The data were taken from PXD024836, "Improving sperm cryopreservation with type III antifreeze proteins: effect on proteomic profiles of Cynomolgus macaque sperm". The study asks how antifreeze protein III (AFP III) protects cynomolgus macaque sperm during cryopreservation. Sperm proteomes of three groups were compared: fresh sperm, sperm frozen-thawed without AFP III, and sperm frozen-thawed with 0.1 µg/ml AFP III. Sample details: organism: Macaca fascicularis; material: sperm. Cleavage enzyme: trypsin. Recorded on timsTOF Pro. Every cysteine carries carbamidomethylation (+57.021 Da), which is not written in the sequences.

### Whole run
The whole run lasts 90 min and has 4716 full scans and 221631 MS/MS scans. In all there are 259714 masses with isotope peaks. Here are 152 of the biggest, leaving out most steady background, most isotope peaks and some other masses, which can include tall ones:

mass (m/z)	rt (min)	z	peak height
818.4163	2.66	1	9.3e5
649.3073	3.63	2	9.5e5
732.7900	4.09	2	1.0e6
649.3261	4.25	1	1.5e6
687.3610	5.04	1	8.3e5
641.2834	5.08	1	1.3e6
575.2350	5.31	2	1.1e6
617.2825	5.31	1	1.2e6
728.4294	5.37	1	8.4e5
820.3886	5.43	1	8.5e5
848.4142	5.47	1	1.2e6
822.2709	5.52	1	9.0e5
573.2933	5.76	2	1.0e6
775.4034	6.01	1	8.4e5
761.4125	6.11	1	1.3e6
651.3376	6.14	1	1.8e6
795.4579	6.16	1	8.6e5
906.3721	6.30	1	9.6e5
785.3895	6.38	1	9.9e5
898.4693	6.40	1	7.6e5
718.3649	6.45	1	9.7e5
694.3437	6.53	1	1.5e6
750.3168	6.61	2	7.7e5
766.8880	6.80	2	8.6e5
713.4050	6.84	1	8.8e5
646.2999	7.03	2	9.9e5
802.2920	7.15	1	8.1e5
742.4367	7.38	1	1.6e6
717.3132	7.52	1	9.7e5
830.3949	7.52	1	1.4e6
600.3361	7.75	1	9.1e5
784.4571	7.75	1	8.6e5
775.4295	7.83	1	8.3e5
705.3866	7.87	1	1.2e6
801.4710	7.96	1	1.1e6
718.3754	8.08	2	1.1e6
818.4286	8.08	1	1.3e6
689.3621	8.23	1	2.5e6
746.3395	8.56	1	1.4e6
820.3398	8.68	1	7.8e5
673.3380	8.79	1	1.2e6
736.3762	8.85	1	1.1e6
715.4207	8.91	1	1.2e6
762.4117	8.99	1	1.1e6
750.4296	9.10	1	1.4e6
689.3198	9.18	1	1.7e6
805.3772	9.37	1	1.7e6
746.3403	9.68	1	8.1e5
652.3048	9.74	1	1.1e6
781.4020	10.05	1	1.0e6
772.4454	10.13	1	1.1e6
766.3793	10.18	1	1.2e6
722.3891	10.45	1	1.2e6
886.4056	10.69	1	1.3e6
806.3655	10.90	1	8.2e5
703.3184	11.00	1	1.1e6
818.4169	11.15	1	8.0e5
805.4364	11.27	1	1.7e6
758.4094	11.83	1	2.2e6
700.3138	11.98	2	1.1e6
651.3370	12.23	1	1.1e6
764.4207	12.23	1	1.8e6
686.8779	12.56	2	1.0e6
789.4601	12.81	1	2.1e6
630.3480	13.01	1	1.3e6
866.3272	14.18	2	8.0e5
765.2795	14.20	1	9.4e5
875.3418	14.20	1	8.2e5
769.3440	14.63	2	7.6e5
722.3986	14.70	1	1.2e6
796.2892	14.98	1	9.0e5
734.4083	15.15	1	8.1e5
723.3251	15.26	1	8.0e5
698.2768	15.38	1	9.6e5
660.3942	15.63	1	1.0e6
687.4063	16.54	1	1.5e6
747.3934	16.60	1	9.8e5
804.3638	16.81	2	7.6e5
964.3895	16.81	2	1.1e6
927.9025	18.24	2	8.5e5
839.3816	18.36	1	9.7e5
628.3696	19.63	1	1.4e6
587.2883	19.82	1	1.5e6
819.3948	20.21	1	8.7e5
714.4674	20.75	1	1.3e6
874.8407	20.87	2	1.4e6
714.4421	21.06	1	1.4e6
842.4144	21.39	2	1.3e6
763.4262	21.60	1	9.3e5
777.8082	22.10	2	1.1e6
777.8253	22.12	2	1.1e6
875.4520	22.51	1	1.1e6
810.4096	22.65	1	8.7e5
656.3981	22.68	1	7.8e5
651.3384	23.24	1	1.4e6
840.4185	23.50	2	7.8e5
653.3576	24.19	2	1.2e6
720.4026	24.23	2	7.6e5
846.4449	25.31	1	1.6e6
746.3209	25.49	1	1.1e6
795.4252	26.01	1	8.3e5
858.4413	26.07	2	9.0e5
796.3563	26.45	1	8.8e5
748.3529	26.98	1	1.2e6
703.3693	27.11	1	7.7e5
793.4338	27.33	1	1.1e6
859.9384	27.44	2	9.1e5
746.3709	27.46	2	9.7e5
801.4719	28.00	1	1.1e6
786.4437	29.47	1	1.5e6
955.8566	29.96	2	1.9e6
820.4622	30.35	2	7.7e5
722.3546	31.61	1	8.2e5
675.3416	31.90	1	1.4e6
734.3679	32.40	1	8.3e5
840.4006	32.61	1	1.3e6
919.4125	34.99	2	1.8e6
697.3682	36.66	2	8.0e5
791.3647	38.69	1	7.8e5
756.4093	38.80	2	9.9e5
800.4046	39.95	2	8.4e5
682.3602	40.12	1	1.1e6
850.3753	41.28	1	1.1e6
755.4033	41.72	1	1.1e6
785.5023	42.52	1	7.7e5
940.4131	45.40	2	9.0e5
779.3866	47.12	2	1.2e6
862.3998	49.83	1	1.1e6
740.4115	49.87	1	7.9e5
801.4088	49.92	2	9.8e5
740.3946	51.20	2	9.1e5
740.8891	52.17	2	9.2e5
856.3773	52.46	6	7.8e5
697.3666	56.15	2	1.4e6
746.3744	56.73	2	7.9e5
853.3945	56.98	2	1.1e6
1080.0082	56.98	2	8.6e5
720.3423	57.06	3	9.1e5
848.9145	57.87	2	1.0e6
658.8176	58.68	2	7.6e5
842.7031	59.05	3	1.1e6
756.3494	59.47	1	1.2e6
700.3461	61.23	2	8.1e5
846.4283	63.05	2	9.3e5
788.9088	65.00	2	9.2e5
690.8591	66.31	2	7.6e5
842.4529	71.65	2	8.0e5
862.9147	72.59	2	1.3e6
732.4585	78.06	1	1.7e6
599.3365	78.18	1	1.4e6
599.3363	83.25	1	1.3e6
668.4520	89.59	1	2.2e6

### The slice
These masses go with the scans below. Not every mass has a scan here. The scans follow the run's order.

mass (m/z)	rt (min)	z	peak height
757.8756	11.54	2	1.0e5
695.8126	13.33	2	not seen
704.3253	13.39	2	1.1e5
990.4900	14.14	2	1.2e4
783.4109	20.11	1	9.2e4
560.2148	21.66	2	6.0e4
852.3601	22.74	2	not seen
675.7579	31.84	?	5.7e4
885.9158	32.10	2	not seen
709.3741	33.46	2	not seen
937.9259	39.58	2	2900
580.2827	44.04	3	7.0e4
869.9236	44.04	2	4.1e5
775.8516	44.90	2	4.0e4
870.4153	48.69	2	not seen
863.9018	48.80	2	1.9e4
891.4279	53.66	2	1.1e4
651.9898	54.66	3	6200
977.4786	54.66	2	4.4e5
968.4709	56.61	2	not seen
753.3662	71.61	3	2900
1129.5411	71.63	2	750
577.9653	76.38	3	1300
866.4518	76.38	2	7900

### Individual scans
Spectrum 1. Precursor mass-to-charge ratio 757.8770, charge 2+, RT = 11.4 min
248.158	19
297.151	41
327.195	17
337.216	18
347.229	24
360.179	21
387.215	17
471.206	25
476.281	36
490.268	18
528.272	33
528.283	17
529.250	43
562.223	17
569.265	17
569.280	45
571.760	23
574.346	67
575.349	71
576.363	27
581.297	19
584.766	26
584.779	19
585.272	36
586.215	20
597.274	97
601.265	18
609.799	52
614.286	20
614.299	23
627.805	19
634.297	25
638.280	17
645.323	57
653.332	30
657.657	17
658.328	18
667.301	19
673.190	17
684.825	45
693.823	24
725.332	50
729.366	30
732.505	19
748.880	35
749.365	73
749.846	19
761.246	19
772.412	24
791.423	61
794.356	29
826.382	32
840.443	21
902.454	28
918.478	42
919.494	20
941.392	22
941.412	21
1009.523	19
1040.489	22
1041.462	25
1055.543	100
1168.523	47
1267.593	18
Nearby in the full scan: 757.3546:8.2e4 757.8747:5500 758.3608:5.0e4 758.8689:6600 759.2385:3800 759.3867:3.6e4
Fragment assignments:
- 248.158: y_2 +TK
- 347.229: y_3 +V
- 574.346: y_5 +VQ
- 918.478: y_8 +QTD
- 1055.543: y_9 +H
- 528.283: y_9 2+
- 609.799: y_10 2+ +Y
- 645.323: y_11 2+ +A
- 729.366: y_13 2+ +PA
- 297.151: b_4
- 597.274: b_6 +YH
- 725.332: b_7 +Q
- 826.382: b_8 +T
- 941.412: b_9 +D
- 471.206: b_9 2+
- 1040.489: b_10 +V
- 1168.523: b_11 +Q
- 584.766: b_11 2+
- 1267.593: b_12 +V
- 634.297: b_12 2+
- 684.825: b_13 2+ +T
- 772.412: y_7-H2O
- 569.280: a_6
- 748.880: precursor-H2O 2+
- 749.365: precursor-NH3 2+
- 585.272: b_11 2+ isotope
First choice: GPAAYHQTDVQVTK, 99%

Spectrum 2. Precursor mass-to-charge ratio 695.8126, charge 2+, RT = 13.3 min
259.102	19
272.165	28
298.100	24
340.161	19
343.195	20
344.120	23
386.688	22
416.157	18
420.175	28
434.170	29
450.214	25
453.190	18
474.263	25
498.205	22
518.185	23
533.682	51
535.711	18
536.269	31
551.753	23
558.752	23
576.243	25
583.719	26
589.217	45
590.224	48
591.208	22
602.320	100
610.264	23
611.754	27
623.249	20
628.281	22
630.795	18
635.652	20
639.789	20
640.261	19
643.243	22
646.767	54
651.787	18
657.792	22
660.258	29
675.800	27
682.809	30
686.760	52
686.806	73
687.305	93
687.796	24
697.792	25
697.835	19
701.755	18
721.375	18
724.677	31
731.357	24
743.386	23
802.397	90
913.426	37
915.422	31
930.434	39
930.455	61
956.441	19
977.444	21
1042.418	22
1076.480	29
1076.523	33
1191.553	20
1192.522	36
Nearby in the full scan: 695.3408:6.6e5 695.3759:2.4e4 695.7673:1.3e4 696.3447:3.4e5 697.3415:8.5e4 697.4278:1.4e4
Fragment assignments:
- 474.263: y_4
- 602.320: y_5 +Q
- 731.357: y_6 +E
- 802.397: y_7 +A
- 930.455: y_8 +Q
- 298.100: b_3 +AQ[Ammonia-loss]D
- 589.217: b_5 +YQ
- 660.258: b_6 +A
- 913.426: y_8-NH3
- 686.806: precursor-H2O 2+
- 518.185: internal-Q[Ammonia-loss]DYQ
- 687.305: precursor-H2O 2+ isotope
First choice: AQ[Ammonia-loss]DYQAEQDALR, 70%

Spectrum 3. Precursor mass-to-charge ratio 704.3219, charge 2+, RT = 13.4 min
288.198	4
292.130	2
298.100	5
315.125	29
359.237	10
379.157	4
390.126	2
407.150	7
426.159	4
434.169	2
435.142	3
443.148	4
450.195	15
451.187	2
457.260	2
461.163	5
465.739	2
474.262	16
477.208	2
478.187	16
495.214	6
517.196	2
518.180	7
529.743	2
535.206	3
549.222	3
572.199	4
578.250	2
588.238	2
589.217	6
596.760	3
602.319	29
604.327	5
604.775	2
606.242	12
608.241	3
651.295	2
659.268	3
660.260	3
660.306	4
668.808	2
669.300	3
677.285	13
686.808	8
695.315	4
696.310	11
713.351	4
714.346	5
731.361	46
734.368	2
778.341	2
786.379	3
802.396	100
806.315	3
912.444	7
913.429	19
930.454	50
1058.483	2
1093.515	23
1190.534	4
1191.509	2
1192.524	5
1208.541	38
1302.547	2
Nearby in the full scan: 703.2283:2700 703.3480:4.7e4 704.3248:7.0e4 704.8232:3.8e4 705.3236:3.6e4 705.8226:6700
Fragment assignments:
- 288.198: y_2 +LR
- 359.237: y_3 +A
- 474.262: y_4 +D
- 602.319: y_5 +Q
- 731.361: y_6 +E
- 802.396: y_7 +A
- 930.454: y_8 +Q
- 1093.515: y_9 +Y
- 1208.541: y_10 +D
- 604.775: y_10 2+
- 668.808: y_11 2+ +Q
- 315.125: b_3 +AQD
- 478.187: b_4 +Y
- 606.242: b_5 +Q
- 677.285: b_6 +A
- 806.315: b_7 +E
- 713.351: y_6-H2O
- 912.444: y_8-H2O
- 913.429: y_8-NH3
- 1190.534: y_10-H2O
- 1191.509: y_10-NH3
- 298.100: b_3-NH3
- 461.163: b_4-NH3
- 588.238: b_5-H2O
- 589.217: b_5-NH3
- 659.268: b_6-H2O
- 660.260: b_6-NH3
- 450.195: a_4
- 578.250: a_5
- 695.315: precursor-H2O 2+
- 407.150: internal-QDY
- 535.206: internal-QDYQ
First choice: AQDYQAEQDALR, 99%

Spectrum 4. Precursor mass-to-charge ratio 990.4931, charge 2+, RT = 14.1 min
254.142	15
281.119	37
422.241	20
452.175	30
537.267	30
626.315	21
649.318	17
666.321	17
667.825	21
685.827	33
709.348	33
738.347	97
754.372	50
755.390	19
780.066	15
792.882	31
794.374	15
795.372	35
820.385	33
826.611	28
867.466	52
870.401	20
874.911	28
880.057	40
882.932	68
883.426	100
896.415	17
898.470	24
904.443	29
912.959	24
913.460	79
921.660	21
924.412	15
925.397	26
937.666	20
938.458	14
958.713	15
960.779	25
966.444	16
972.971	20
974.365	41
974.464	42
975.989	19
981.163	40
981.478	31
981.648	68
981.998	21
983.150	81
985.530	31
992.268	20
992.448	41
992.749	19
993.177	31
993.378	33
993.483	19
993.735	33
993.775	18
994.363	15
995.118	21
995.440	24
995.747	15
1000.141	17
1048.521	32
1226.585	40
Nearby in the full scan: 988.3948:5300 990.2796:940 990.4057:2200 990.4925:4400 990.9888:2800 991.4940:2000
Fragment assignments:
- 626.315: y_5
- 754.372: y_6 +Q
- 867.466: y_7 +I
- 882.932: y_16 2+
- 537.267: b_5
- 666.321: b_6 +E
- 794.374: b_8 +AG
- 966.444: b_10 +TA
- 1226.585: b_12 +FI
- 912.959: b_17 2+
- 649.318: y_12-NH3 2+
- 938.458: y_17-NH3 2+
- 904.443: b_17-NH3 2+
- 981.478: precursor-H2O 2+
- 981.998: precursor-NH3 2+
- 883.426: y_16 2+ isotope
First choice: SKPHSEAGTAFIQTQQLH, 80%

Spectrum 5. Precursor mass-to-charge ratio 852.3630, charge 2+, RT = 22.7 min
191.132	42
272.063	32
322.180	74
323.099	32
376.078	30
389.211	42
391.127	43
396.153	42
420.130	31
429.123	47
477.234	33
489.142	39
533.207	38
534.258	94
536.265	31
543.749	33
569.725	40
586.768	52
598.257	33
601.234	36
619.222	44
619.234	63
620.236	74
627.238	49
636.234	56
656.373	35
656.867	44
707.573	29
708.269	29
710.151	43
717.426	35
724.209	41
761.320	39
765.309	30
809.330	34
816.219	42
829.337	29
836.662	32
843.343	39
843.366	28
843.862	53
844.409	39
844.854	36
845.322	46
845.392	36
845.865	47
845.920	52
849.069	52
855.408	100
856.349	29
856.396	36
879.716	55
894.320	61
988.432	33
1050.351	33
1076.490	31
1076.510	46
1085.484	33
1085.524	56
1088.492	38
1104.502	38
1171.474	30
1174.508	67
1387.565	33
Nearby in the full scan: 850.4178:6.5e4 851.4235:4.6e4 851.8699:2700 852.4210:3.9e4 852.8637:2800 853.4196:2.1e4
Fragment assignments:
- 322.180: y_2 +FR
- 534.258: y_4 +PD
- 988.432: y_8
- 1085.484: y_9 +P
- 586.768: y_10 2+ +S
- 619.234: b_5
- 845.322: b_7 +PE
- 765.309: b_13 2+
- 272.063: b_2-H2O
- 391.127: a_3
- 843.343: precursor-H2O 2+
First choice: CEELSPESTHPDFR, 50%

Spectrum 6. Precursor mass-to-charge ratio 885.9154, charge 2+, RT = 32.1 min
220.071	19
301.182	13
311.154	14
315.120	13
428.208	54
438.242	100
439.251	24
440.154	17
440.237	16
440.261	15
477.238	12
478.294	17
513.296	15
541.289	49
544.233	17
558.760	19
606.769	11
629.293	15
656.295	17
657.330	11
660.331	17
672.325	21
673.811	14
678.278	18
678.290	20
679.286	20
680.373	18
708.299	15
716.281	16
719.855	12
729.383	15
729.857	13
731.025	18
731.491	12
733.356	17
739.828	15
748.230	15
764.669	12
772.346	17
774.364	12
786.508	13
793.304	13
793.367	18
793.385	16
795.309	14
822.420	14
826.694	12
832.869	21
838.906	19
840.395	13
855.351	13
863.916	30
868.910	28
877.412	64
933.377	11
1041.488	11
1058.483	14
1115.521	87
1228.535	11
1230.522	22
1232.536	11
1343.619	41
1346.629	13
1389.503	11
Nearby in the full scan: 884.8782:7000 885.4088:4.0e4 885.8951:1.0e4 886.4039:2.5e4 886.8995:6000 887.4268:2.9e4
Fragment assignments:
- 301.182: y_3 +GPK
- 438.242: y_4 +H
- 656.295: y_5 +W[Dioxidation]
- 1230.522: y_10
- 1343.619: y_11 +I
- 672.325: y_11 2+
- 793.385: y_13 2+ +EL
- 315.120: b_3 +NAE
- 428.208: b_4 +L
- 541.289: b_5 +I
- 840.395: b_8 +DPS
- 1115.521: b_10 +FQ
- 606.769: y_10-H2O 2+
- 719.855: y_12-H2O 2+
- 513.296: a_5
- 877.412: precursor-NH3 2+
- 439.251: internal-LIDP
- 678.278: internal-PSFQW[Dioxidation]
First choice: NAELIDPSFQW[Dioxidation]HGPK, 90%

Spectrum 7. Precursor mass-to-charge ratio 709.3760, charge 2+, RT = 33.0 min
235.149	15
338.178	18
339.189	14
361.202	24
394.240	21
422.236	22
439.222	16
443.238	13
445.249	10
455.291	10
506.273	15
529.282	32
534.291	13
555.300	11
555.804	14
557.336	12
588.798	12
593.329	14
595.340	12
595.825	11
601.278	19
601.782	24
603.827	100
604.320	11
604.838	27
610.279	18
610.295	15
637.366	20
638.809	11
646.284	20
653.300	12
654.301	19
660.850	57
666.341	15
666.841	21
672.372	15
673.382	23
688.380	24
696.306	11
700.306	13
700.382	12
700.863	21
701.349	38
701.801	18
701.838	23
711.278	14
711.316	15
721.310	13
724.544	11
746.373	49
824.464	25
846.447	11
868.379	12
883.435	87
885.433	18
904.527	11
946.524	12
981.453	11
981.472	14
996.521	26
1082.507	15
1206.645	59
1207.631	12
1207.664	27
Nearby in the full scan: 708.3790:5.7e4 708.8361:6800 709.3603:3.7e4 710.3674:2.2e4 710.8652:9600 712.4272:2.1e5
Fragment assignments:
- 361.202: y_3 +VDK
- 746.373: y_6 +AWQ
- 883.435: y_7 +H
- 996.521: y_8 +L
- 555.300: y_9 2+ +L
- 1206.645: y_10 +P
- 603.827: y_10 2+
- 660.850: y_11 2+ +N
- 422.236: b_4
- 672.372: b_6 +LH
- 529.282: b_9 2+ +AWQ
- 394.240: a_4
- 700.863: precursor-NH3 2+
- 555.804: y_9 2+ isotope
First choice: PNPLLHAWQVDK, 99%

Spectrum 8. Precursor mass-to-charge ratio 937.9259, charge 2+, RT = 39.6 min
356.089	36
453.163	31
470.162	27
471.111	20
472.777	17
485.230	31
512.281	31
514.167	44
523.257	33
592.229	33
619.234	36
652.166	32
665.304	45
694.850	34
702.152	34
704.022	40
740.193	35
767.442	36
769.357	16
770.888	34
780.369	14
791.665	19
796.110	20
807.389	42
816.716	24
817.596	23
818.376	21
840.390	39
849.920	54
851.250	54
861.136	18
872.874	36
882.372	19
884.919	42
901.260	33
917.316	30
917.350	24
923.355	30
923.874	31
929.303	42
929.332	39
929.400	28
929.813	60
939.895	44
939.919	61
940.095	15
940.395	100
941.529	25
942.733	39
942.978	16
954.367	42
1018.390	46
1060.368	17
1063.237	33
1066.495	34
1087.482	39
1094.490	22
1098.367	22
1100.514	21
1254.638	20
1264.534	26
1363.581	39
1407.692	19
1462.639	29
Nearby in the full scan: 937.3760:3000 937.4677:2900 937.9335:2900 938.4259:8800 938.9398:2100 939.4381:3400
Fragment assignments:
- 470.162: y_3 +YQC
- 769.357: y_6 +ISV
- 1264.534: y_10
- 1363.581: y_11 +V
- 1462.639: y_12 +V
- 512.281: b_5
- 694.850: b_13-NH3 2+
- 840.390: b_15-NH3 2+
First choice: NGQLVVDNHEISVYQC, 55%

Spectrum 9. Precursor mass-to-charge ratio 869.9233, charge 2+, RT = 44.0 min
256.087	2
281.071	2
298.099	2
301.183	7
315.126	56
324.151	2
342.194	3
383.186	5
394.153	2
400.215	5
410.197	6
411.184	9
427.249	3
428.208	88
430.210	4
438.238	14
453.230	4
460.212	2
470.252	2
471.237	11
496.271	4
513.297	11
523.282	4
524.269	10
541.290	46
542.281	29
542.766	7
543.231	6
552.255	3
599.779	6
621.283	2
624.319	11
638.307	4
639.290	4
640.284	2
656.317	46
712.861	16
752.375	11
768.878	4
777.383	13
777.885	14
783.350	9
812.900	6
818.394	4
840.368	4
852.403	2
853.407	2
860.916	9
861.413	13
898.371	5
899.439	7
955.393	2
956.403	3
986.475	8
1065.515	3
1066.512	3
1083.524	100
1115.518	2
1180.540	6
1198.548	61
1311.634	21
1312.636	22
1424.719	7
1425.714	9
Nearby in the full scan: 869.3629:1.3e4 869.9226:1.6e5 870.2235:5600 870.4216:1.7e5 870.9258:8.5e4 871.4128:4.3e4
Against scan 6, the neutral mass is about 31.98 Da lighter. Recurring here: scan 6's b_3, b_4, b_5, b_10, y_3 and y_4. Shifted by that mass, divided by the ion's charge: that scan's y_5 to 624.319, y_10 to 1198.548, y_11 to 1311.634, y_13 2+ to 777.383.
Fragment assignments:
- 301.183: y_3 +GPK
- 438.238: y_4 +H
- 624.319: y_5 +W
- 752.375: y_6 +Q
- 899.439: y_7 +F
- 986.475: y_8 +S
- 1083.524: y_9 +P
- 1198.548: y_10 +D
- 599.779: y_10 2+
- 1311.634: y_11 +I
- 1424.719: y_12 +L
- 712.861: y_12 2+
- 777.383: y_13 2+ +E
- 812.900: y_14 2+ +A
- 315.126: b_3 +NAE
- 428.208: b_4 +L
- 541.290: b_5 +I
- 656.317: b_6 +D
- 1115.518: b_10
- 1065.515: y_9-H2O
- 1180.540: y_10-H2O
- 768.878: y_13-NH3 2+
- 298.099: b_3-NH3
- 410.197: b_4-H2O
- 411.184: b_4-NH3
- 523.282: b_5-H2O
- 524.269: b_5-NH3
- 638.307: b_6-H2O
- 639.290: b_6-NH3
- 400.215: a_4
- 513.297: a_5
- 860.916: precursor-H2O 2+
- 861.413: precursor-NH3 2+
- 427.249: internal-AELI
- 460.212: internal-PSFQ
- 471.237: internal-ELID
- 783.350: internal-PSFQWH
- 777.885: y_13 2+ isotope
- 1066.512: y_9-H2O isotope
- 1312.636: y_11 isotope
- 1425.714: y_12 isotope
First choice: NAELIDPSFQWHGPK, 99%

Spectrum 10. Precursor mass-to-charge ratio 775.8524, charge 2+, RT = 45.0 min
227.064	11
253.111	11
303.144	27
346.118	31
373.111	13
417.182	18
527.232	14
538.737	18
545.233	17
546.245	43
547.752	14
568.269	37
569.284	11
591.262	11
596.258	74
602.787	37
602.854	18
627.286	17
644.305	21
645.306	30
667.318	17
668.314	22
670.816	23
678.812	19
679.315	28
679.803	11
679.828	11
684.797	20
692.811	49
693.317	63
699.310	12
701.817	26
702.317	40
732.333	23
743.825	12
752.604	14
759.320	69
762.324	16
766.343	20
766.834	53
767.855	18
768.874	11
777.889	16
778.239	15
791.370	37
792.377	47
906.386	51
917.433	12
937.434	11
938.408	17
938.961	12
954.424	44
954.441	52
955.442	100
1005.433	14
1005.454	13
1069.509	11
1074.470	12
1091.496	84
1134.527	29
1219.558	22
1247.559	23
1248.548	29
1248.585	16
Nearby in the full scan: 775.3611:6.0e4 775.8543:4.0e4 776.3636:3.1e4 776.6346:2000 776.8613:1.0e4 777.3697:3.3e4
Fragment assignments: none made
First choice: none found

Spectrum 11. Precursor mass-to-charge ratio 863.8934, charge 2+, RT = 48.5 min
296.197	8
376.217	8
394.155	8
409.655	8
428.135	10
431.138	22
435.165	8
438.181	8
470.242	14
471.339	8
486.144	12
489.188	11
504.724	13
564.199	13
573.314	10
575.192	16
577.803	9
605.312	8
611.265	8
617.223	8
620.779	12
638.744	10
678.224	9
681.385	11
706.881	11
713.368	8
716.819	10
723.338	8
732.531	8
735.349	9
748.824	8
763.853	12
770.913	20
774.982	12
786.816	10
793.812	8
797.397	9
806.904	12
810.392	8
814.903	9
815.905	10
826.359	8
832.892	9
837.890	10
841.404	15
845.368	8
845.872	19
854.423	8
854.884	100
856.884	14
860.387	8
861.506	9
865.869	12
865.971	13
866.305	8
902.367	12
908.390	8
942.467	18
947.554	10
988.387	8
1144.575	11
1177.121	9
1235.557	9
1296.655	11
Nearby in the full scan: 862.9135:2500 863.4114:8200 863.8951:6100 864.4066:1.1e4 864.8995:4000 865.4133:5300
Fragment assignments:
- 470.242: y_3 +HWK
- 841.404: y_6 +ELE
- 942.467: y_7 +T
- 605.312: y_10 2+ +GPL
- 1296.655: y_11 +S
- 763.853: y_13 2+ +DD
- 431.138: b_4
- 575.192: b_6 +SG
- 854.884: precursor-H2O 2+
First choice: EADDSGPLTELEHWK, 99%

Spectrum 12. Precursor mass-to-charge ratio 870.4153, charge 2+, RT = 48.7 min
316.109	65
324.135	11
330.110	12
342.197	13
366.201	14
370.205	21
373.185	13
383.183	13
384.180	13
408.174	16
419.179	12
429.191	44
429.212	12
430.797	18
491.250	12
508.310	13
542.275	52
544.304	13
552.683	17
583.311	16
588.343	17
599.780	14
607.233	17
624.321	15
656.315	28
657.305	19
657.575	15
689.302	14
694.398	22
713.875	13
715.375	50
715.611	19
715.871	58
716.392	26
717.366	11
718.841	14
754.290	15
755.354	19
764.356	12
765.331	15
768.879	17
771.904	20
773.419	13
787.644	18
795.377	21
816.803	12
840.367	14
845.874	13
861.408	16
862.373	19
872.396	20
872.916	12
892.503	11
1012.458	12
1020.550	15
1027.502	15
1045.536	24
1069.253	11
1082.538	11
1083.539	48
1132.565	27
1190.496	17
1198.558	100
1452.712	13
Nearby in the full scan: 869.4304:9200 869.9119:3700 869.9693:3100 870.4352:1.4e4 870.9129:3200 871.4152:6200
Relative to scan 9, the neutral mass is about 0.98 Da heavier. Recurring here: that scan's y_5, y_9, y_10 and y_10 2+. Shifted by that mass: scan 9's b_3 to 316.109, b_4 to 429.191, b_5 to 542.275, b_6 to 657.305.
Fragment assignments:
- 624.321: y_5
- 1083.539: y_9
- 1198.558: y_10 +D
- 599.780: y_10 2+
- 656.315: y_11 2+ +I
- 316.109: b_3 +N[Deamidated]AE
- 429.191: b_4 +L
- 542.275: b_5 +I
- 657.305: b_6 +D
- 768.879: y_13-NH3 2+
- 861.408: precursor-H2O 2+
- 342.197: internal-LID
First choice: N[Deamidated]AELIDPSFQWHGPK, 55%

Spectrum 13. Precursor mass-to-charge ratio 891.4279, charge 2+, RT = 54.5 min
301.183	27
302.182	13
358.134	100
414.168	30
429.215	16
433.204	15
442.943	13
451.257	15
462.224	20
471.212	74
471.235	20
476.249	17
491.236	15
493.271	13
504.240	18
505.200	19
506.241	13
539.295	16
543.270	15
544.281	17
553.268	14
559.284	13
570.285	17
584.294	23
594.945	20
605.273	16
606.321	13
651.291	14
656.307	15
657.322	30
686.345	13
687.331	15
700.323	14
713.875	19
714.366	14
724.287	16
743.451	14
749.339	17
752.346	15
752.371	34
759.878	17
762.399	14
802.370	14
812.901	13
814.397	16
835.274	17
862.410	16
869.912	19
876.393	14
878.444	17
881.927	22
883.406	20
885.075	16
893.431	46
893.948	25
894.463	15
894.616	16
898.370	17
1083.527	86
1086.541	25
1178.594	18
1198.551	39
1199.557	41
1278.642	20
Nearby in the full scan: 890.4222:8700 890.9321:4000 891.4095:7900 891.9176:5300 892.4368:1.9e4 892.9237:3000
Against scan 9, this peptide measures about 43.01 Da heavier. Recurring here: that scan's y_3, y_6, y_9, y_10 and y_14 2+. Moved by the same mass: that scan's b_3 to 358.134, b_4 to 471.212, b_5 to 584.294.
Fragment assignments:
- 301.183: y_3 +GPK
- 752.371: y_6 +QWH
- 1083.527: y_9 +PSF
- 1198.551: y_10 +D
- 812.901: y_14 2+
- 358.134: b_3 +[Carbamyl]-NAE
- 471.212: b_4 +L
- 584.294: b_5 +I
- 883.406: b_8 +DPS
- 1199.557: y_10 isotope
First choice: [Carbamyl]-NAELIDPSFQWHGPK, 90%

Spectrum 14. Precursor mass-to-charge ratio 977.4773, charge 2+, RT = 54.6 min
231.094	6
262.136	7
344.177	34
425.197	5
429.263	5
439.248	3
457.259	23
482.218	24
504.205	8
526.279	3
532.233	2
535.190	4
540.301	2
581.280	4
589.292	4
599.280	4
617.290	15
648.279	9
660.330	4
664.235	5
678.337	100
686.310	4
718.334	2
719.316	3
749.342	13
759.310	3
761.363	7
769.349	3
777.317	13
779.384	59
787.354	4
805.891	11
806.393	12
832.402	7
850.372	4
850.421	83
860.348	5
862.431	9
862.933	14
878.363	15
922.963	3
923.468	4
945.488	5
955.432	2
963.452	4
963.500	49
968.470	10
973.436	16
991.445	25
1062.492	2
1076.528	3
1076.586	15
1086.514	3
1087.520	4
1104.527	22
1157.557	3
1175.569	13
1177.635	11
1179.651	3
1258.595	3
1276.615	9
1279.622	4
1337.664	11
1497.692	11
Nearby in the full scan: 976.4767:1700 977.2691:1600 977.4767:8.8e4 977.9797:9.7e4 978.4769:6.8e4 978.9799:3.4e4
Fragment assignments:
- 262.136: y_2 +DK
- 425.197: y_3 +Y
- 482.218: y_4 +G
- 581.280: y_5 +V
- 678.337: y_6 +P
- 779.384: y_7 +T
- 850.421: y_8 +A
- 963.500: y_9 +I
- 1076.586: y_10 +L
- 1177.635: y_11 +T
- 1337.664: y_12 +C
- 1497.692: y_13 +C
- 749.342: y_13 2+
- 805.891: y_14 2+ +I
- 862.431: y_15 2+ +I
- 231.094: b_2 +TE
- 344.177: b_3 +I
- 457.259: b_4 +I
- 617.290: b_5 +C
- 777.317: b_6 +C
- 878.363: b_7 +T
- 991.445: b_8 +L
- 1104.527: b_9 +I
- 1175.569: b_10 +A
- 1276.615: b_11 +T
- 660.330: y_6-H2O
- 832.402: y_8-H2O
- 945.488: y_9-H2O
- 439.248: b_4-H2O
- 599.280: b_5-H2O
- 759.310: b_6-H2O
- 860.348: b_7-H2O
- 973.436: b_8-H2O
- 1086.514: b_9-H2O
- 1157.557: b_10-H2O
- 1258.595: b_11-H2O
- 429.263: a_4
- 589.292: a_5
- 850.372: a_7
- 963.452: a_8
- 1076.528: a_9
- 968.470: precursor-H2O 2+
- 532.233: internal-PVGYD
- 535.190: internal-ICCT
- 806.393: y_14 2+ isotope
- 862.933: y_15 2+ isotope
First choice: TEIICCTLIATPVGYDK, 99%

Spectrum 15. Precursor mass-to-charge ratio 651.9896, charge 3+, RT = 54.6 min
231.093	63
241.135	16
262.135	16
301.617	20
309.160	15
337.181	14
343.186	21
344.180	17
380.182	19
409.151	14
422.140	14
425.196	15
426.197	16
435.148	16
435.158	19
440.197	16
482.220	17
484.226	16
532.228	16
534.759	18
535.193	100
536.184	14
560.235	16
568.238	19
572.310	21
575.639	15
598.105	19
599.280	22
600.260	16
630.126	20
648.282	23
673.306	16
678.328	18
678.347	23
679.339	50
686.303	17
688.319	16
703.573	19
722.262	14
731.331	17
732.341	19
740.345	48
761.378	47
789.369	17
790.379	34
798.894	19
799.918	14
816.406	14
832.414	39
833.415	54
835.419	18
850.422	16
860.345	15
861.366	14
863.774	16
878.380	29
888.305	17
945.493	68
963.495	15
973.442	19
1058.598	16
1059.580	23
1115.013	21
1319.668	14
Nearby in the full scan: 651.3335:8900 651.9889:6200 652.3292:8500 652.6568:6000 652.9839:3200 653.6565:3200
The same neutral mass as scan 14, at another charge and at about the same time. Recurring here: that scan's b_3, b_7, y_2, y_3, y_4, y_6, y_8 and y_9.
Fragment assignments:
- 262.135: y_2 +DK
- 425.196: y_3 +Y
- 482.220: y_4 +G
- 678.347: y_6 +PV
- 850.422: y_8 +AT
- 963.495: y_9 +I
- 231.093: b_2 +TE
- 344.180: b_3 +I
- 878.380: b_7
- 761.378: y_7-H2O
- 832.414: y_8-H2O
- 833.415: y_8-NH3
- 945.493: y_9-H2O
- 1058.598: y_10-H2O
- 1059.580: y_10-NH3
- 1319.668: y_12-H2O
- 740.345: y_13-H2O 2+
- 599.280: b_5-H2O
- 860.345: b_7-H2O
- 973.442: b_8-H2O
- 535.193: internal-ICCT
First choice: TEIICCTLIATPVGYDK, 99%

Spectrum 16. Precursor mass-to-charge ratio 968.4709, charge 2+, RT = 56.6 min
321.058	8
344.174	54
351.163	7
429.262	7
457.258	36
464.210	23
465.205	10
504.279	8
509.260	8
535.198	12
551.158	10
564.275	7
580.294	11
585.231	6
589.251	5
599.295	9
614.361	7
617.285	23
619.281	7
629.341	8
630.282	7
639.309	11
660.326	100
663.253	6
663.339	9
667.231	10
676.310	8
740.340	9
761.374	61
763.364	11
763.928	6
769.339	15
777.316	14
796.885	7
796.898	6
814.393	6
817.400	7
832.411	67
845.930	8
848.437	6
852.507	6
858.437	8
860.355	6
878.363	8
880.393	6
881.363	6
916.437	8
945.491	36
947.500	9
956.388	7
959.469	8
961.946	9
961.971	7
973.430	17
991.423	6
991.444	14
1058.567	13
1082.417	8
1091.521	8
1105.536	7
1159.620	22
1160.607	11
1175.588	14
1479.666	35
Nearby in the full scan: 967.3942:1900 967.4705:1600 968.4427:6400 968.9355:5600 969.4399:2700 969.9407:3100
Against scan 14, the neutral mass is about 18.01 Da lighter. Recurring here: scan 14's b_3, b_4, b_5, b_6, b_7 and b_8. Moved by the same mass: that scan's y_4 to 464.210, y_6 to 660.326, y_7 to 761.374, y_8 to 832.411, y_9 to 945.491.
Fragment assignments:
- 464.210: y_4
- 660.326: y_6 +PV
- 761.374: y_7 +T
- 832.411: y_8 +A
- 945.491: y_9 +I
- 1058.567: y_10 +L
- 1159.620: y_11 +T
- 1479.666: y_13 +CC
- 740.340: y_13 2+
- 796.885: y_14 2+ +I
- 344.174: b_3 +TEI
- 457.258: b_4 +I
- 617.285: b_5 +C
- 777.316: b_6 +C
- 878.363: b_7 +T
- 991.444: b_8 +L
- 814.393: y_8-H2O
- 860.355: b_7-H2O
- 973.430: b_8-H2O
- 429.262: a_4
- 959.469: precursor-H2O 2+
First choice: TEIICCTLIATPVGYD[Dehydrated]K, 85%

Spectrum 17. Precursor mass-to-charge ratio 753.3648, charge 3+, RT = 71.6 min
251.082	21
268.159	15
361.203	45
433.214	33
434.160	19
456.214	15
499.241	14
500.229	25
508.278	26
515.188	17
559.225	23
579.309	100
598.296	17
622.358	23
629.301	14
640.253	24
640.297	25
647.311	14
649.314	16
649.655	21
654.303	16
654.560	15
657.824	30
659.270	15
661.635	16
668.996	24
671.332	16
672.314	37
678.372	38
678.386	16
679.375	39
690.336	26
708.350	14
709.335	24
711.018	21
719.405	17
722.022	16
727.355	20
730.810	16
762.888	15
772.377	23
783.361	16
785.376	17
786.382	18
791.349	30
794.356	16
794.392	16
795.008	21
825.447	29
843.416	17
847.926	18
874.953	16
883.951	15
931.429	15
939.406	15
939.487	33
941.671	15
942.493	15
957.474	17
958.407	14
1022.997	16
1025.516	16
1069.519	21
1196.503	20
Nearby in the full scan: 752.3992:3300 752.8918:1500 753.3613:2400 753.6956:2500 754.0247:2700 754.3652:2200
Fragment assignments:
- 361.203: y_3 +VDK
- 508.278: y_4 +F
- 579.309: y_5 +A
- 678.386: y_6 +V
- 825.447: y_7 +F
- 939.487: y_8 +N
- 657.824: y_11 2+ +VM[Oxidation]E
- 708.350: y_12 2+ +T
- 559.225: b_5
- 672.314: b_6 +L
- 843.416: b_7 +K[Carbamyl]
- 649.314: y_11-NH3 2+
- 785.376: y_13-NH3 2+
- 654.303: b_6-H2O
- 1025.516: b_9-H2O
- 500.229: internal-EEQL
First choice: ATEEQLK[Carbamyl]TVM[Oxidation]ENFVAFVDK, 90%

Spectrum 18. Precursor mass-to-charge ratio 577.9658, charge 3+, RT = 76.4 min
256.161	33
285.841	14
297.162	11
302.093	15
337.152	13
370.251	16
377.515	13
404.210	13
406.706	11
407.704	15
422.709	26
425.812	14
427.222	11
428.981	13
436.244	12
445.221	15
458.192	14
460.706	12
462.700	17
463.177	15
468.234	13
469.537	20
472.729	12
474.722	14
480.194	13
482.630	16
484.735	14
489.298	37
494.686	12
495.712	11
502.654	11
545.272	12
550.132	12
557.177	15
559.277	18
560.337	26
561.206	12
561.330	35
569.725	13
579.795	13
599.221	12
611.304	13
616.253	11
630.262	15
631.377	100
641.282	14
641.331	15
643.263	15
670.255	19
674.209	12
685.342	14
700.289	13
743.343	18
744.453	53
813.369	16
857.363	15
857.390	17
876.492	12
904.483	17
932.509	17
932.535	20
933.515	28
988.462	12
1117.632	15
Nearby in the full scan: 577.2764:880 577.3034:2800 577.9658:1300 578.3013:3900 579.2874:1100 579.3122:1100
Fragment assignments:
- 489.298: y_4
- 560.337: y_5 +A
- 631.377: y_6 +A
- 744.453: y_7 +I
- 932.509: y_9 +GM
- 302.093: b_3 +GDE
- 616.253: b_6 +SNI
- 857.390: b_9 +AIG
- 599.221: b_6-NH3
- 670.255: b_7-NH3
- 256.161: internal-IAA
First choice: GDESNIAIGMIAALTQK, 99%

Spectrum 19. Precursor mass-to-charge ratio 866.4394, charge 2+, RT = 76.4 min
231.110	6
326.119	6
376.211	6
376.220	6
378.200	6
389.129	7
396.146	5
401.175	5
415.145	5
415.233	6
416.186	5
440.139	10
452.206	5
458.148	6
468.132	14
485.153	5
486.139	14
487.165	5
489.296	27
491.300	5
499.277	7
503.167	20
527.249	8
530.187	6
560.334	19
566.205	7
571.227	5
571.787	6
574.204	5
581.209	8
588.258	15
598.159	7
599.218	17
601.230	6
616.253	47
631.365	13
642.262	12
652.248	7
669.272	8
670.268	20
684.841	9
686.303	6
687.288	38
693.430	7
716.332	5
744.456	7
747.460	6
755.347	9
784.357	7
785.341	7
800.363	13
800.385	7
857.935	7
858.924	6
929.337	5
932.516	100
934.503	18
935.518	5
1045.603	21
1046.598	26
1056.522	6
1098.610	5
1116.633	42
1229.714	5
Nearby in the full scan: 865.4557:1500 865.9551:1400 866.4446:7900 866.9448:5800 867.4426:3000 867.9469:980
Same neutral mass as scan 18, in a different charge state and at about the same time. The peaks in common include scan 18's b_6, y_4, y_5, y_6, y_7 and y_9.
Fragment assignments:
- 376.220: y_3 +TQK
- 489.296: y_4 +L
- 560.334: y_5 +A
- 631.365: y_6 +A
- 744.456: y_7 +I
- 932.516: y_9 +GM
- 1045.603: y_10 +I
- 1116.633: y_11 +A
- 1229.714: y_12 +I
- 389.129: b_4
- 503.167: b_5 +N
- 616.253: b_6 +I
- 687.288: b_7 +A
- 800.385: b_8 +I
- 1098.610: y_11-H2O
- 485.153: b_5-H2O
- 486.139: b_5-NH3
- 599.218: b_6-NH3
- 669.272: b_7-H2O
- 670.268: b_7-NH3
- 588.258: a_6
- 857.935: precursor-NH3 2+
- 415.233: internal-IGMI
- 1046.598: y_10 isotope
First choice: GDESNIAIGMIAALTQK, 99%

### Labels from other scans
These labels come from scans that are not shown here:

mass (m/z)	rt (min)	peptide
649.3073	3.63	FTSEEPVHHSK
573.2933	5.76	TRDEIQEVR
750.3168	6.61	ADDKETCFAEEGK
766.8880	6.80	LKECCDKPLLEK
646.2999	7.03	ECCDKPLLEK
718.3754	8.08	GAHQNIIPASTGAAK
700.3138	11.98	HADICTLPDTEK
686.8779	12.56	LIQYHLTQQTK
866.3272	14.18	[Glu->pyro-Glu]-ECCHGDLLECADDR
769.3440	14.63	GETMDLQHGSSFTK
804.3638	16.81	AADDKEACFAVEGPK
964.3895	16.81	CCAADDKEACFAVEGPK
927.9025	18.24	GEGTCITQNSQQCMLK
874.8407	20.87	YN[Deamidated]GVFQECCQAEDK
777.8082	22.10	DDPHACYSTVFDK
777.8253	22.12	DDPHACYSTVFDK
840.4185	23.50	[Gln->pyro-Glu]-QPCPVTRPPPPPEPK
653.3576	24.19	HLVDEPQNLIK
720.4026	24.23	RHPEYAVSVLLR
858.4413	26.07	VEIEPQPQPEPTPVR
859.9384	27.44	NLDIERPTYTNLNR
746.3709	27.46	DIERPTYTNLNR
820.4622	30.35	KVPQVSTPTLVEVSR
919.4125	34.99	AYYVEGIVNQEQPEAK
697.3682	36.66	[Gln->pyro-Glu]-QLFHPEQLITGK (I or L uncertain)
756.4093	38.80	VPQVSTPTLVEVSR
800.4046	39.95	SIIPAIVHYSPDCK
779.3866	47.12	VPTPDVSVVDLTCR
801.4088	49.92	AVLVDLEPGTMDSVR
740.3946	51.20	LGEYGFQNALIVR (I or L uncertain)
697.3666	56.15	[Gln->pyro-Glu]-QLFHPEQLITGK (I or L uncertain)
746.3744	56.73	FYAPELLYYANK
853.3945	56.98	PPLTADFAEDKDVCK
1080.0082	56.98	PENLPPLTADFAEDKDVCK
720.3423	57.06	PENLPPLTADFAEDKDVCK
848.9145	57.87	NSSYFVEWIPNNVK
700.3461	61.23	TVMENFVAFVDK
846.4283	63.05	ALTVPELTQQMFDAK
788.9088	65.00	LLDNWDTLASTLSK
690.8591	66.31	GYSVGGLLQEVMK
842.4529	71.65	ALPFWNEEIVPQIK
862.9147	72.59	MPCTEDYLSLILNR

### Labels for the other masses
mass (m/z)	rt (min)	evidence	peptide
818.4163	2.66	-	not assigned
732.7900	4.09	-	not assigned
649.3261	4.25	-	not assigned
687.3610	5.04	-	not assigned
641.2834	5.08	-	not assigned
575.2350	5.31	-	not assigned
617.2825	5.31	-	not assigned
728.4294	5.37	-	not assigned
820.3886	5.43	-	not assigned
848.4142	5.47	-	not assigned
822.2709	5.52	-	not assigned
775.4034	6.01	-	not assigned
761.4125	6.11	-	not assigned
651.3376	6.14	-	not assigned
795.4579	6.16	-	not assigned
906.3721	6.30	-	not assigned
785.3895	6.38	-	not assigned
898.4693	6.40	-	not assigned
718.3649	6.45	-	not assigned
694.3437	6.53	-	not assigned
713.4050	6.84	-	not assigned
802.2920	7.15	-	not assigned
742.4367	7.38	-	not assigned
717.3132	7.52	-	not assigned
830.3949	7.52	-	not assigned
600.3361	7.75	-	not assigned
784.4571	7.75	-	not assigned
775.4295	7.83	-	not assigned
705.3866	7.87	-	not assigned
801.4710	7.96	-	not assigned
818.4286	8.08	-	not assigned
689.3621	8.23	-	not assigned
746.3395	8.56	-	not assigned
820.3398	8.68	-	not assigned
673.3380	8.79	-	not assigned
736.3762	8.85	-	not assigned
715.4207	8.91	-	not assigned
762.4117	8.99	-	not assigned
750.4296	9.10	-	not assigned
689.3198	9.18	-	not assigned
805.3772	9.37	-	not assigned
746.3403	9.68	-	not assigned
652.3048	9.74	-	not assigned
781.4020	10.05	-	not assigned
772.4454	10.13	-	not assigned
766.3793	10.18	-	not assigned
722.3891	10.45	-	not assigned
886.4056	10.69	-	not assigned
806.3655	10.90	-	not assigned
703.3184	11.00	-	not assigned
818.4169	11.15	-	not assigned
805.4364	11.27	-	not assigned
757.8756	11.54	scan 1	GPAAYHQTDVQVTK
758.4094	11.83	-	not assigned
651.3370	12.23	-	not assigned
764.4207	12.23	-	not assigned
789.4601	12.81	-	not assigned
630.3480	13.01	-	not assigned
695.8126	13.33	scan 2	AQ[Ammonia-loss]DYQAEQDALR (uncertain)
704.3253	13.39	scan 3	AQDYQAEQDALR
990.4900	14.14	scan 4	SKPHSEAGTAFIQTQQLH (uncertain)
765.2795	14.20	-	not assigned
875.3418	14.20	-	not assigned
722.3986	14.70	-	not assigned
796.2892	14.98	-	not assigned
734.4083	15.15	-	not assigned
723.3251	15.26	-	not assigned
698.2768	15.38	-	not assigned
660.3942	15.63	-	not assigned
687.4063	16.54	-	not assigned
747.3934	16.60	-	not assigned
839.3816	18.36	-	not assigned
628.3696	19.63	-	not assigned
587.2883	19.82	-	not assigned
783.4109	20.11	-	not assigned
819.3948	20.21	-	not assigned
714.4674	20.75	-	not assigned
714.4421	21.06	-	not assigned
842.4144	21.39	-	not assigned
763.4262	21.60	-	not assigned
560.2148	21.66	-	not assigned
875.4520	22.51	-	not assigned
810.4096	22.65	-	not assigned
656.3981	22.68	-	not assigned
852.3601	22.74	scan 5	CEELSPESTHPDFR (only a guess)
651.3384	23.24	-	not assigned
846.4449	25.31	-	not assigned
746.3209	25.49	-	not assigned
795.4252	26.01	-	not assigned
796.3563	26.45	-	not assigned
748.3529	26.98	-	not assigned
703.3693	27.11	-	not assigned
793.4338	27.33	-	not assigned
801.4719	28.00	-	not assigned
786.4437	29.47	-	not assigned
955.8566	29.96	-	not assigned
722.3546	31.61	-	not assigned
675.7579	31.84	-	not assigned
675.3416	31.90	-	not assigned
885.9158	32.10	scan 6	NAELIDPSFQW[Dioxidation]HGPK
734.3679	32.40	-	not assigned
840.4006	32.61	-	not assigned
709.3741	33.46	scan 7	PNPLLHAWQVDK
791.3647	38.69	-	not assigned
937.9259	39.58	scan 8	NGQLVVDNHEISVYQC (uncertain)
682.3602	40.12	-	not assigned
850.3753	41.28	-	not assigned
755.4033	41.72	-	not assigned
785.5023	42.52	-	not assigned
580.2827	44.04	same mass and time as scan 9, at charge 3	NAELIDPSFQWHGPK
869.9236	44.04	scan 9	NAELIDPSFQWHGPK
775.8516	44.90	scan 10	not assigned
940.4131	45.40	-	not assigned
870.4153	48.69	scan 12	N[Deamidated]AELIDPSFQWHGPK (uncertain)
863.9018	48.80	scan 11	EADDSGPLTELEHWK
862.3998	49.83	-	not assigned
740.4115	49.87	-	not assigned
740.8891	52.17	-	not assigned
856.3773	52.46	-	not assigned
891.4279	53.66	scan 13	[Carbamyl]-NAELIDPSFQWHGPK
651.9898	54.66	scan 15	TEIICCTLIATPVGYDK
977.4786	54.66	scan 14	TEIICCTLIATPVGYDK
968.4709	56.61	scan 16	TEIICCTLIATPVGYD[Dehydrated]K
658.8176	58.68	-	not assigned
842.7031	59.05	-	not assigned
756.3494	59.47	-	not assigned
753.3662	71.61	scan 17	ATEEQLK[Carbamyl]TVM[Oxidation]ENFVAFVDK
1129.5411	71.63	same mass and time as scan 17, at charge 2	ATEEQLK[Carbamyl]TVM[Oxidation]ENFVAFVDK
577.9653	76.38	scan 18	GDESNIAIGMIAALTQK
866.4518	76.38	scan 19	GDESNIAIGMIAALTQK
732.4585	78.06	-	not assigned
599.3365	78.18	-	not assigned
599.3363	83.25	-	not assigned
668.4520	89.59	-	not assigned